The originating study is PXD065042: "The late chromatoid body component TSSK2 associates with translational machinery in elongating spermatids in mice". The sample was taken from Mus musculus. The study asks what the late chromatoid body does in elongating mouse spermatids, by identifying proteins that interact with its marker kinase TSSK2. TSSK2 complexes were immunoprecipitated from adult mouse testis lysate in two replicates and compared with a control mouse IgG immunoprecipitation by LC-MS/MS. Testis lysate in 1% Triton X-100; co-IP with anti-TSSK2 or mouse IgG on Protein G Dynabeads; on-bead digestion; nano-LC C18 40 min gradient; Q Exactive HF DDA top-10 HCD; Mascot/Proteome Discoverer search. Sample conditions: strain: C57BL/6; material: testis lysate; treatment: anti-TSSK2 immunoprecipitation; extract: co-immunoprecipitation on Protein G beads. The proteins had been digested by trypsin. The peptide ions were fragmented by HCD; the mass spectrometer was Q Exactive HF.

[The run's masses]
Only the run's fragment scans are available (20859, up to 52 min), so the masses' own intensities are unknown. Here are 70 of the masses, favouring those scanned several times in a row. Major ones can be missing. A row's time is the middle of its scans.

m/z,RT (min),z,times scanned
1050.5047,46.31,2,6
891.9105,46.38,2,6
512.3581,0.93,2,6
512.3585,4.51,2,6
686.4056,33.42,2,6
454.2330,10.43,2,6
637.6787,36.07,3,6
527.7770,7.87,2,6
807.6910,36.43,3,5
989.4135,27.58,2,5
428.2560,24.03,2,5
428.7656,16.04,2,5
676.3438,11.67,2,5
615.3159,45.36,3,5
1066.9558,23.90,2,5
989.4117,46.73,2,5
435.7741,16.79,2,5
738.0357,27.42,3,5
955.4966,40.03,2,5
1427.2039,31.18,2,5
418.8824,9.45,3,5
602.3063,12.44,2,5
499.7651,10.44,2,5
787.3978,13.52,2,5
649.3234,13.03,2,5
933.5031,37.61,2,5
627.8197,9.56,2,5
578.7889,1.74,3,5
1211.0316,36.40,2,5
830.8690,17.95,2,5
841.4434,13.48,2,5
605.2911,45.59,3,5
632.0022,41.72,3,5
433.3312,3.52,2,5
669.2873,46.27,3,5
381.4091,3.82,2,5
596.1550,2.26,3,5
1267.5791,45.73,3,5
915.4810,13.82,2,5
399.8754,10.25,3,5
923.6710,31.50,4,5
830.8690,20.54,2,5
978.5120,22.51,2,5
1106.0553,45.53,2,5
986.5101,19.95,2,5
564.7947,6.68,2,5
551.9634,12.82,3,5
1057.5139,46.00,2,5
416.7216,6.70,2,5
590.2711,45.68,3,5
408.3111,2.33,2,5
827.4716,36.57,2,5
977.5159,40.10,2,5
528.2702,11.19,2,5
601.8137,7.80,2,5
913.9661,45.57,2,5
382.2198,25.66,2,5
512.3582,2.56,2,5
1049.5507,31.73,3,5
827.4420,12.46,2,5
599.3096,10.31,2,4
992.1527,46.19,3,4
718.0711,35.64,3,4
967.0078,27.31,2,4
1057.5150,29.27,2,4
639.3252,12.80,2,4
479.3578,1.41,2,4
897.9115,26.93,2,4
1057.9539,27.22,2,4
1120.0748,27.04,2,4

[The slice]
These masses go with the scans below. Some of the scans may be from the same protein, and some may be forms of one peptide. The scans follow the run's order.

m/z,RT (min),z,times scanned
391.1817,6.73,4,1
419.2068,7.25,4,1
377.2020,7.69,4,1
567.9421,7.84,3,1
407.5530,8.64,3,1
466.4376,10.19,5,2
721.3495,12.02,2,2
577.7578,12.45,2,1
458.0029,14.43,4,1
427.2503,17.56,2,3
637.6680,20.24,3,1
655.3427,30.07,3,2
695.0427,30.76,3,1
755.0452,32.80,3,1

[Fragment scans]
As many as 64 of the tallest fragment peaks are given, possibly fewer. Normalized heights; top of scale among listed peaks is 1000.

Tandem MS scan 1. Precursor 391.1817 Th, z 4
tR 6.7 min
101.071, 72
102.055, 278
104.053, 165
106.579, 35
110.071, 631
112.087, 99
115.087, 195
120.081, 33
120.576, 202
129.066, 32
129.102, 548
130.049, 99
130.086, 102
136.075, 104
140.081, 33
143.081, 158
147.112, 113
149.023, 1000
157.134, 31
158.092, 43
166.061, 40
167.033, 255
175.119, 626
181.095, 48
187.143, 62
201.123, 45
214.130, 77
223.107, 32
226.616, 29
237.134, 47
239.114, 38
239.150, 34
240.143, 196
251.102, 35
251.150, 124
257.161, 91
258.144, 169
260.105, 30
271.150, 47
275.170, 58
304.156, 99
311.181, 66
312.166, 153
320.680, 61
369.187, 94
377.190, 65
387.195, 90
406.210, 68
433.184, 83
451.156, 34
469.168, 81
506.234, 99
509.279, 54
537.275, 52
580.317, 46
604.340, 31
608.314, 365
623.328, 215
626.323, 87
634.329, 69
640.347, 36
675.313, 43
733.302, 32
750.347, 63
Fragment assignments: -
Sequences that fit: unknown

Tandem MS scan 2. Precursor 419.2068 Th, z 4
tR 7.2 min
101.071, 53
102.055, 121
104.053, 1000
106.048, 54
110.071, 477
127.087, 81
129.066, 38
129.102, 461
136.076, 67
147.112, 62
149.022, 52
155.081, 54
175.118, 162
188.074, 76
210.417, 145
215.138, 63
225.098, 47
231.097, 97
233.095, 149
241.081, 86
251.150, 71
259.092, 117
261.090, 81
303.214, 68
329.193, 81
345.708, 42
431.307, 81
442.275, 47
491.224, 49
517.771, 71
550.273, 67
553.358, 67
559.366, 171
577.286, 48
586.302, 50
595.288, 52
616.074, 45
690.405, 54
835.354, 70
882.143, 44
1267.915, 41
Fragment assignments: 101.07 -> Q immonium | 102.06 -> E immonium | 104.05 -> M immonium | 110.07 -> H immonium | 129.10 -> y1-H2O | 147.11 -> y1 | 225.10 -> int(HS) | 231.10 -> int(EE-CO) | 233.10 -> a2 | 241.08 -> int(EE-H2O) | 251.15 -> int(LH) | 259.09 -> int(EE) | 261.09 -> b2 | 303.21 -> y2 | 345.71 -> y5(2+) | 431.31 -> y3 | 517.77 -> y8(2+) | 559.37 -> y4 | 586.30 -> y9(2+) | 690.41 -> y5
Sequences that fit: {"MEELHSQEMQKRK": "secure, 99%"}
Source protein: Splicing factor, proline- and glutamine-rich (Sfpq, Q8VIJ6)

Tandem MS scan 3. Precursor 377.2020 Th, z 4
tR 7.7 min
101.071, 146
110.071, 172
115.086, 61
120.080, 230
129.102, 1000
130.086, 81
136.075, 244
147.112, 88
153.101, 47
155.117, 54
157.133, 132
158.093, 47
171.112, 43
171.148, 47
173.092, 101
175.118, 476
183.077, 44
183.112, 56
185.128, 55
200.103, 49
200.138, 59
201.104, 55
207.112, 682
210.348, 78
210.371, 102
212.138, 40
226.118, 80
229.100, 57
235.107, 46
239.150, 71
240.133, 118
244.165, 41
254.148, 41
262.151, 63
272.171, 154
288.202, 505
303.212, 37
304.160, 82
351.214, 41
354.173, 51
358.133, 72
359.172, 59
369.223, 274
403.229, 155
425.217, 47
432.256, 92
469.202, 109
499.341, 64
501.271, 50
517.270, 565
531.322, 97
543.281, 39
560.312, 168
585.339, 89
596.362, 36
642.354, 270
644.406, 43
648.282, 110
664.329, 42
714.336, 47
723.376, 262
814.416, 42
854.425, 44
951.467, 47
Fragment assignments: 101.07 -> Q immonium | 136.08 -> Y immonium | 157.13 -> a2 | 158.09 -> y1-NH3 | 175.12 -> y1 | 185.13 -> b2 | 212.14 -> b4-H2O(2+) | 304.16 -> y2 | 432.26 -> y3 | 543.28 -> y4-NH3 | 560.31 -> y4 | 723.38 -> y5 | 854.43 -> y6 | 951.47 -> y7
Sequences that fit: {"LAQKNPMYQKER": "secure, 99%"}
Source protein: Splicing factor, proline- and glutamine-rich (Sfpq, Q8VIJ6)

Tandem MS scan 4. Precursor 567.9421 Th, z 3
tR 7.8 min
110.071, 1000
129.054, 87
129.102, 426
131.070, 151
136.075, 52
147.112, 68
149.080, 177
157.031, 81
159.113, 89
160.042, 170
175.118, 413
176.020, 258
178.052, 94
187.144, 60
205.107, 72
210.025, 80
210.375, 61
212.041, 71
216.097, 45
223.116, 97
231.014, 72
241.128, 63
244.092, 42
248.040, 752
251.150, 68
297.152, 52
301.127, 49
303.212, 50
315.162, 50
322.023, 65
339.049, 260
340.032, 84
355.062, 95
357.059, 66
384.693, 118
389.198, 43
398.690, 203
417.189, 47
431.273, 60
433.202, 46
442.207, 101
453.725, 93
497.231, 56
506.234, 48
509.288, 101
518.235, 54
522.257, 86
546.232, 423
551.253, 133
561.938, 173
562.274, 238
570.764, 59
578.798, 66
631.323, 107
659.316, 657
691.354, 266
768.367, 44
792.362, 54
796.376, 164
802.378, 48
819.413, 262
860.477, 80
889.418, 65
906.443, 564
Fragment assignments: 110.07 -> H immonium | 175.12 -> y1 | 216.10 -> int(SQ) | 251.15 -> int(LH) | 303.21 -> y2 | 389.20 -> a3 | 398.69 -> b6(2+) | 417.19 -> b3 | 431.27 -> y3 | 433.20 -> b7-H2O(2+) | 442.21 -> b7(2+) | 453.73 -> y7(2+) | 497.23 -> b8-H2O(2+) | 506.23 -> b8(2+) | 518.24 -> a4 | 522.26 -> y8(2+) | 546.23 -> b4 | 561.94 -> parent-H2O(3+) | 562.27 -> parent-H2O(3+) isotope | 570.76 -> b9(2+) | 578.80 -> y9(2+) | 631.32 -> a5 | 659.32 -> b5 | 691.35 -> y5 | 796.38 -> b6 | 802.38 -> y6-NH3 | 819.41 -> y6 | 889.42 -> y7-NH3 | 906.44 -> y7
Sequences that fit: {"RMEELHSQEMQKR": "secure, 99%"}
Source protein: Splicing factor, proline- and glutamine-rich (Sfpq, Q8VIJ6)

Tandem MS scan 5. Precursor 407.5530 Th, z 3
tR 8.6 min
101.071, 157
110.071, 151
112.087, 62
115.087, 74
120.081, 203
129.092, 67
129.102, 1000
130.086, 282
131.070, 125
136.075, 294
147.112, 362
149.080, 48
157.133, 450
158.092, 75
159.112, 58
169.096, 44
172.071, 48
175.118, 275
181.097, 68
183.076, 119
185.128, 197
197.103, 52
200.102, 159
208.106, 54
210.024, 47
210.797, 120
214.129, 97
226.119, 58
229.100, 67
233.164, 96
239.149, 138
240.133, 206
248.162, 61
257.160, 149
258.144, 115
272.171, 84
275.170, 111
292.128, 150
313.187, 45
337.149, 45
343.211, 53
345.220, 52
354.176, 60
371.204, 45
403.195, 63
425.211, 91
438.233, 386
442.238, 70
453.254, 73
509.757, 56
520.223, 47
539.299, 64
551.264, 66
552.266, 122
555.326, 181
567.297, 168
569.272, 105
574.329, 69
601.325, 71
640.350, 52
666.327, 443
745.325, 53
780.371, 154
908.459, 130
Compared with scan 3, this peptide measures about 285.14 Da lighter. Recurring here: that scan's b2. Moved by the same mass: that scan's y3 to 147.11 (y1 here), y4 to 275.17 (y2 here), y5 to 438.23 (y3 here), y6 to 569.27 (y4 here), y7 to 666.33 (y5 here).
Fragment assignments: 101.07 -> Q immonium | 129.10 -> y1-H2O | 130.09 -> y1-NH3 | 136.08 -> Y immonium | 147.11 -> y1 | 157.13 -> a2 | 185.13 -> b2 | 257.16 -> y2-H2O | 258.14 -> y2-NH3 | 275.17 -> y2 | 313.19 -> b3 | 371.20 -> int(QKN) | 438.23 -> y3 | 442.24 -> int(AQKN) | 520.22 -> int(PMYQ) | 551.26 -> y4-H2O | 555.33 -> b5 | 569.27 -> y4 | 666.33 -> y5 | 780.37 -> y6 | 908.46 -> y7
Sequences that fit: {"LAQKNPMYQK": "secure, 99%"}
Source protein: Splicing factor, proline- and glutamine-rich (Sfpq, Q8VIJ6)

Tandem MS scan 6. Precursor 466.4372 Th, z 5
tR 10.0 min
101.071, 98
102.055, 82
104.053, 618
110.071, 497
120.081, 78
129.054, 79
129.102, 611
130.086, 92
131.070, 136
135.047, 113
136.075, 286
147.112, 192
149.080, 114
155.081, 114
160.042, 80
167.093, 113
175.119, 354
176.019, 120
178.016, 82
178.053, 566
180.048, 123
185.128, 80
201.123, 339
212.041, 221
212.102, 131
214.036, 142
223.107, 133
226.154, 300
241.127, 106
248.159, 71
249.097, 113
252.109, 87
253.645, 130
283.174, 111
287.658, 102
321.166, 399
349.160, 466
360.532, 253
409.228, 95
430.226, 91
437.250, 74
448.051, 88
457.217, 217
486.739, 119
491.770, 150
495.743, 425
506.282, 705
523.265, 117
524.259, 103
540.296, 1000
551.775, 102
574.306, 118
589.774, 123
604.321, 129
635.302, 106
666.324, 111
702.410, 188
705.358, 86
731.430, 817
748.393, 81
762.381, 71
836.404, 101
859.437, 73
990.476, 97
Fragment assignments: 104.05 -> M immonium | 110.07 -> H immonium | 155.08 -> int(PG) | 175.12 -> y1 | 212.10 -> int(PGG) | 226.15 -> int(PK) | 252.11 -> int(GGH) | 253.65 -> y4(2+) | 283.17 -> int(GPK) | 349.16 -> int(PGGH) | 360.53 -> y10(3+) | 409.23 -> y3 | 437.25 -> int(PGGPK) | 486.74 -> b12-H2O(2+) | 491.77 -> y9(2+) | 495.74 -> b12(2+) | 506.28 -> y4 | 540.30 -> y10(2+) | 574.31 -> int(PGGHPK) | 589.77 -> b14(2+) | 604.32 -> y12(2+) | 731.43 -> y6 | 836.40 -> b10 | 990.48 -> b12
Sequences that fit: {"MPGGPKPGGGPGMGAPGGHPKPPHR": "probable, 90%"}
Source protein: Splicing factor, proline- and glutamine-rich (Sfpq, Q8VIJ6)

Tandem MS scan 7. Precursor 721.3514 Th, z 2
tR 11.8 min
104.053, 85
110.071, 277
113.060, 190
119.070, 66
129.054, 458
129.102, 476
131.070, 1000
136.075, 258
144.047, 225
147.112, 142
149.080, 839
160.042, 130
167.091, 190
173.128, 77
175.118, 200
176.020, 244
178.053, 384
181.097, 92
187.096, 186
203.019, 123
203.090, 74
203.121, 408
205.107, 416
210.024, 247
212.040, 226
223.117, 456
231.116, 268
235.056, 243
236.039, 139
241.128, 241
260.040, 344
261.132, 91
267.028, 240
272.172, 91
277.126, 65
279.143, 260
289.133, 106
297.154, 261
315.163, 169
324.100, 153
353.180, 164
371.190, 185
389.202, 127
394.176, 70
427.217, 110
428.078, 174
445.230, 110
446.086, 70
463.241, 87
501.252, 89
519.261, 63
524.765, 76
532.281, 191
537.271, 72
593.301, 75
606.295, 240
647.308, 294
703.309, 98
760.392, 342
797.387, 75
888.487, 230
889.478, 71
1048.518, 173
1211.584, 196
Fragment assignments: 104.05 -> M immonium | 136.08 -> Y immonium | 175.12 -> y1 | 203.12 -> a2 | 231.12 -> b2 | 394.18 -> b3 | 524.77 -> y8(2+) | 532.28 -> y4 | 606.30 -> y9(2+) | 647.31 -> y5 | 760.39 -> y6 | 888.49 -> y7 | 1048.52 -> y8 | 1211.58 -> y9
Sequences that fit: {"MVYC[Carbamidomethyl]KIDQTQR": "secure, 99%"}
Source protein: Eukaryotic translation initiation factor 3 subunit M (Eif3m, Q99JX4)

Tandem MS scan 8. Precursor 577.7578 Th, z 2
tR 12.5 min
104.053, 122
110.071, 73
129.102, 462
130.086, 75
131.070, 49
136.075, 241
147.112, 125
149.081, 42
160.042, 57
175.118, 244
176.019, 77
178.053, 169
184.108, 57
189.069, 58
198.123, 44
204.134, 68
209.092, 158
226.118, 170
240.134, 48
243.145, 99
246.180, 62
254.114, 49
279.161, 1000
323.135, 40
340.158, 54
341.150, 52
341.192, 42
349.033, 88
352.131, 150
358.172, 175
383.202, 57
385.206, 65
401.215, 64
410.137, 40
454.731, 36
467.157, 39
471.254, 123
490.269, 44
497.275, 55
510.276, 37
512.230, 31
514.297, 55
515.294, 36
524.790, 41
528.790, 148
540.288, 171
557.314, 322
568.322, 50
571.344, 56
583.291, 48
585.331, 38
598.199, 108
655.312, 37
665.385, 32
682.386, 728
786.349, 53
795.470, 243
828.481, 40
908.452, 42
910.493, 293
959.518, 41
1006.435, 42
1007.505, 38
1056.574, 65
Fragment assignments: 104.05 -> M immonium | 136.08 -> Y immonium | 175.12 -> y1 | 189.07 -> b2 | 279.16 -> y4(2+) | 352.13 -> b3 | 383.20 -> int(PRE) | 410.14 -> int(YMD) | 467.16 -> int(GYMD) | 540.29 -> y4-NH3 | 557.31 -> y4 | 598.20 -> b5 | 655.31 -> y5-NH3 | 786.35 -> y6-NH3 | 1006.44 -> y8-NH3
Sequences that fit: {"MGYMDPRER": "secure, 99%"}
Source protein: Splicing factor, proline- and glutamine-rich (Sfpq, Q8VIJ6)

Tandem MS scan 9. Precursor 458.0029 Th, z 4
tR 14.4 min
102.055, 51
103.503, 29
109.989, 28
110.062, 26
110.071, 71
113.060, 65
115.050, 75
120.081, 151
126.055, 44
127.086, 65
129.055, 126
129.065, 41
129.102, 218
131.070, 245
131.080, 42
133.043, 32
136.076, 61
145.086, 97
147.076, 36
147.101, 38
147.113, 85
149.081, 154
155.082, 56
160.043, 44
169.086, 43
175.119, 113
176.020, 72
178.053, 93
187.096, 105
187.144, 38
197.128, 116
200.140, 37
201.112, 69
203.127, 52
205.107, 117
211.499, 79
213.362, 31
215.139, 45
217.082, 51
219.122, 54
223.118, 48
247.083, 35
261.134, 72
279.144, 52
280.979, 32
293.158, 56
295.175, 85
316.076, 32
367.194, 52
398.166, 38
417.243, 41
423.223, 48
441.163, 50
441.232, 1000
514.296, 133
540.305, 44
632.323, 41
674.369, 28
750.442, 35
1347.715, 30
Fragment assignments: -
Sequences that fit: no peptide assigned

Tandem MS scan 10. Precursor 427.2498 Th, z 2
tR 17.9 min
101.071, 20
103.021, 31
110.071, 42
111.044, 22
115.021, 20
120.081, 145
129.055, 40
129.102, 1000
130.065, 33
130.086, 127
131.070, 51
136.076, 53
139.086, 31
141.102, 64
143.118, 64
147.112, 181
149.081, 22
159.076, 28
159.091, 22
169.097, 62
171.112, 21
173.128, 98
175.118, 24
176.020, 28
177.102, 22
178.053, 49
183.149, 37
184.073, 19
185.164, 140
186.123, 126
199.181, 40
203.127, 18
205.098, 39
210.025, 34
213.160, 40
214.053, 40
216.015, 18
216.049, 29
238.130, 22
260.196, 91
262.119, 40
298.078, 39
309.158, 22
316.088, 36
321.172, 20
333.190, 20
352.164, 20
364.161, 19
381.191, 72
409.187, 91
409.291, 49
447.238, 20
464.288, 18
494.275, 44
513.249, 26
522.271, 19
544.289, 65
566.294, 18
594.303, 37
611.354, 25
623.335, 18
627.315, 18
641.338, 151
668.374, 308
Fragment assignments: 120.08 -> F immonium | 129.10 -> y1-H2O | 130.09 -> y1-NH3 | 147.11 -> y1 | 169.10 -> b2-NH3 | 186.12 -> b2 | 260.20 -> y2 | 262.12 -> int(GFG) | 333.19 -> int(KGF) | 352.16 -> int(FGF) | 409.19 -> int(GFGF) | 447.24 -> b5 | 464.29 -> y4 | 594.30 -> b6 | 611.35 -> y5 | 668.37 -> y6
Sequences that fit: {"GKGFGFIK": "secure, 99%"}
Source protein: Splicing factor, proline- and glutamine-rich (Sfpq, Q8VIJ6)

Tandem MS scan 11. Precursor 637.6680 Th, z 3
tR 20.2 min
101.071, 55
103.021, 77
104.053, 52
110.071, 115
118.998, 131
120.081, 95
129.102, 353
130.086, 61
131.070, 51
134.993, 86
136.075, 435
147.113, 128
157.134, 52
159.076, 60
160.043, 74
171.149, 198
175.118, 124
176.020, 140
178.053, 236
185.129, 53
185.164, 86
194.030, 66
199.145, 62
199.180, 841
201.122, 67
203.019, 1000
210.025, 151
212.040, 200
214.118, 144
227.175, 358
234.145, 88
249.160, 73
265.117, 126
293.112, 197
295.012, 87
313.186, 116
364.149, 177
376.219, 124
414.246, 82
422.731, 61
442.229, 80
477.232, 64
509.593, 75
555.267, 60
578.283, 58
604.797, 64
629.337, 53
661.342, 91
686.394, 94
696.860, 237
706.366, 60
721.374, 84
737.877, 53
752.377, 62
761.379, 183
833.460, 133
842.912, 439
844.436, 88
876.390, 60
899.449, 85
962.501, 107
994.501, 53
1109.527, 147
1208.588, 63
Fragment assignments: 129.10 -> y1-H2O | 130.09 -> y1-NH3 | 136.08 -> Y immonium | 147.11 -> y1 | 199.18 -> a2 | 227.18 -> b2 | 234.15 -> y2 | 364.15 -> int(YEA) | 376.22 -> y4 | 477.23 -> int(LYEA) | 555.27 -> y10(2+) | 578.28 -> y6 | 604.80 -> y11(2+) | 661.34 -> y12(2+) | 696.86 -> y13(2+) | 706.37 -> y7 | 752.38 -> y14-H2O(2+) | 761.38 -> y14(2+) | 842.91 -> y15(2+) | 899.45 -> y16(2+) | 994.50 -> y9 | 1109.53 -> y10 | 1208.59 -> y11
Sequences that fit: {"LLYEALVDC[Carbamidomethyl]KKSDAASK": "secure, 99%"}
Source protein: Eukaryotic translation initiation factor 3 subunit M (Eif3m, Q99JX4)

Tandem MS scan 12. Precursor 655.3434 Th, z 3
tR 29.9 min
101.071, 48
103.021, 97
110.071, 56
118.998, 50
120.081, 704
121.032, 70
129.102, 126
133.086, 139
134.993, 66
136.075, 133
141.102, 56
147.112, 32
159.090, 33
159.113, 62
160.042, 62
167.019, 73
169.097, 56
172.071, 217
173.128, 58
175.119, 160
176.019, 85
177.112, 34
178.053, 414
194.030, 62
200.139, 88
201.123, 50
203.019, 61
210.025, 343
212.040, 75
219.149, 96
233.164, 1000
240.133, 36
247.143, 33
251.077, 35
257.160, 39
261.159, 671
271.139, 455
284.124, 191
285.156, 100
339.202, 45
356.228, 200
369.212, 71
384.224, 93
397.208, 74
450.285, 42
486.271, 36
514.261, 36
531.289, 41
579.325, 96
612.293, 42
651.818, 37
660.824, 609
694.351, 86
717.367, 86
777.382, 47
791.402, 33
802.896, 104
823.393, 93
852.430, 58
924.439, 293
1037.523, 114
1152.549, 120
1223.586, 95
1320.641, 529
Fragment assignments: 120.08 -> F immonium | 141.10 -> int(PA-CO) | 169.10 -> int(PA) | 172.07 -> int(GN) | 175.12 -> y1 | 219.15 -> int(FV-CO) | 233.16 -> a2 | 247.14 -> int(FV) | 261.16 -> b2 | 271.14 -> int(VGN) | 284.12 -> int(PAD) | 285.16 -> int(GNL) | 384.22 -> int(VGNL) | 397.21 -> int(LPAD) | 450.29 -> y3 | 514.26 -> b5-NH3 | 531.29 -> b5 | 579.33 -> y4 | 612.29 -> y10(2+) | 651.82 -> y11-H2O(2+) | 660.82 -> y11(2+) | 694.35 -> y5 | 717.37 -> y12(2+) | 802.90 -> y14(2+) | 823.39 -> y6 | 852.43 -> y15(2+) | 924.44 -> y7 | 1037.52 -> y8 | 1152.55 -> y9 | 1223.59 -> y10 | 1320.64 -> y11
Sequences that fit: {"LFVGNLPADITEDEFKR": "secure, 99%"}
Source protein: Splicing factor, proline- and glutamine-rich (Sfpq, Q8VIJ6)

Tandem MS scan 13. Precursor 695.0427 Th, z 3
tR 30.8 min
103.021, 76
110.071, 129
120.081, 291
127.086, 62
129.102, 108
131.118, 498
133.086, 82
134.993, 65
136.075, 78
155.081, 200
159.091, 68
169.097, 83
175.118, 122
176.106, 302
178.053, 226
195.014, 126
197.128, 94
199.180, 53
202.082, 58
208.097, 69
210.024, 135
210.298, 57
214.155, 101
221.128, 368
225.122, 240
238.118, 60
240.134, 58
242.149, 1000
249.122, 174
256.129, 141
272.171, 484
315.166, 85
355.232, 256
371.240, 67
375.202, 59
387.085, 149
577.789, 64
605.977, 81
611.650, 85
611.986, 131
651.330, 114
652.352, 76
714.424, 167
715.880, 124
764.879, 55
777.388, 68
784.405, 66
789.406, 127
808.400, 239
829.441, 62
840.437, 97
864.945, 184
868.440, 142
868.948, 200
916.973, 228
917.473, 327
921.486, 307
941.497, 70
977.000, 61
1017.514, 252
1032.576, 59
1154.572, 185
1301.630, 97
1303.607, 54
Fragment assignments: 110.07 -> H immonium | 120.08 -> F immonium | 175.12 -> y1 | 197.13 -> int(PV) | 202.08 -> int(SN) | 214.16 -> a2 | 225.12 -> b2-NH3 | 242.15 -> b2 | 315.17 -> int(LSN) | 355.23 -> b3 | 371.24 -> y3 | 375.20 -> int(NLF) | 577.79 -> y10(2+) | 651.33 -> y11(2+) | 714.42 -> y6 | 764.88 -> y13(2+) | 808.40 -> y14(2+) | 829.44 -> y7 | 864.95 -> y15(2+) | 921.49 -> y16(2+) | 977.00 -> y17-NH3(2+) | 1017.51 -> y9 | 1154.57 -> y10 | 1301.63 -> y11
Sequences that fit: {"LQLLSNLFHGMDKNTPVR": "secure, 99%"}
Source protein: Eukaryotic translation initiation factor 3 subunit M (Eif3m, Q99JX4)

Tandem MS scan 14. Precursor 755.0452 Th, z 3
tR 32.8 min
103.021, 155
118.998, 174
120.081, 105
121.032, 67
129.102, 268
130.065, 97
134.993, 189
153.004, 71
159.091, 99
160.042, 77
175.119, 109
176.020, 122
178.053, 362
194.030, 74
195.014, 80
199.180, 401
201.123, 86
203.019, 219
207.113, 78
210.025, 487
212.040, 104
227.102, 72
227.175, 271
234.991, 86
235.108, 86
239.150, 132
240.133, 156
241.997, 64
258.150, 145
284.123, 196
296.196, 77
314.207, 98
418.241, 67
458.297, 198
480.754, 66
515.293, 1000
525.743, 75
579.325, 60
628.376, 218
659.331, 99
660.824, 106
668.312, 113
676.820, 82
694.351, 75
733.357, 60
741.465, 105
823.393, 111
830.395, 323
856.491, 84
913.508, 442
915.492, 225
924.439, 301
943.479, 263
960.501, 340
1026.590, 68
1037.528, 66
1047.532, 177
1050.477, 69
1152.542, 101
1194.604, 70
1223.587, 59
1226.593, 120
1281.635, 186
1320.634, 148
Compared with scan 12, the neutral mass is about 299.11 Da heavier. The peaks in common include scan 12's y5, y6, y7, y8, y9, y10, y11 and y11(2+). Shifted by that mass: that scan's b5 to 830.40 (b7 here).
Fragment assignments: 120.08 -> F immonium | 175.12 -> y1 | 579.33 -> y4 | 659.33 -> b5 | 660.82 -> y11(2+) | 694.35 -> y5 | 823.39 -> y6 | 830.40 -> b7 | 924.44 -> y7 | 943.48 -> b8 | 1037.53 -> y8 | 1152.54 -> y9 | 1223.59 -> y10 | 1226.59 -> b11 | 1320.63 -> y11
Sequences that fit: {"C[Pyro-carbamidomethyl]RLFVGNLPADITEDEFKR": "favoured, 70%", "something else": "outside chance, 30%"}
Source protein: Splicing factor, proline- and glutamine-rich (Sfpq, Q8VIJ6), if the peptide is right

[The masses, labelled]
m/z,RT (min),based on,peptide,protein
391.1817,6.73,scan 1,unassigned,-
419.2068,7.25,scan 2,MEELHSQEMQKRK,Sfpq
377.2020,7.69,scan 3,LAQKNPMYQKER,Sfpq
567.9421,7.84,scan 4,RMEELHSQEMQKR,Sfpq
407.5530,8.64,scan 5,LAQKNPMYQK,Sfpq
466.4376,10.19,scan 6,MPGGPKPGGGPGMGAPGGHPKPPHR,Sfpq
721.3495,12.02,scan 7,MVYC[Carbamidomethyl]KIDQTQR,Eif3m
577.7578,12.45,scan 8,MGYMDPRER,Sfpq
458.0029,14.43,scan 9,unassigned,-
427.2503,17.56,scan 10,GKGFGFIK,Sfpq
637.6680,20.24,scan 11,LLYEALVDC[Carbamidomethyl]KKSDAASK,Eif3m
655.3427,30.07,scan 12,LFVGNLPADITEDEFKR,Sfpq
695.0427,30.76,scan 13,LQLLSNLFHGMDKNTPVR,Eif3m
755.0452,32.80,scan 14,C[Pyro-carbamidomethyl]RLFVGNLPADITEDEFKR (uncertain),"Sfpq, if the peptide is right"

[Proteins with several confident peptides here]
- Scans 2, 3, 4, 5, 6, 8, 10 and 12: 8 peptides of Splicing factor, proline- and glutamine-rich (Sfpq, Q8VIJ6). These scans cover residues 204-228, 291-307, 323-330, 455-466, 540-553 and 592-600 of its 699 residues. Scan 14 may belong here too.
- Scans 7, 11 and 13: 3 peptides of Eukaryotic translation initiation factor 3 subunit M (Eif3m, Q99JX4). These scans cover residues 103-120, 167-183 and 320-330 of its 374 residues.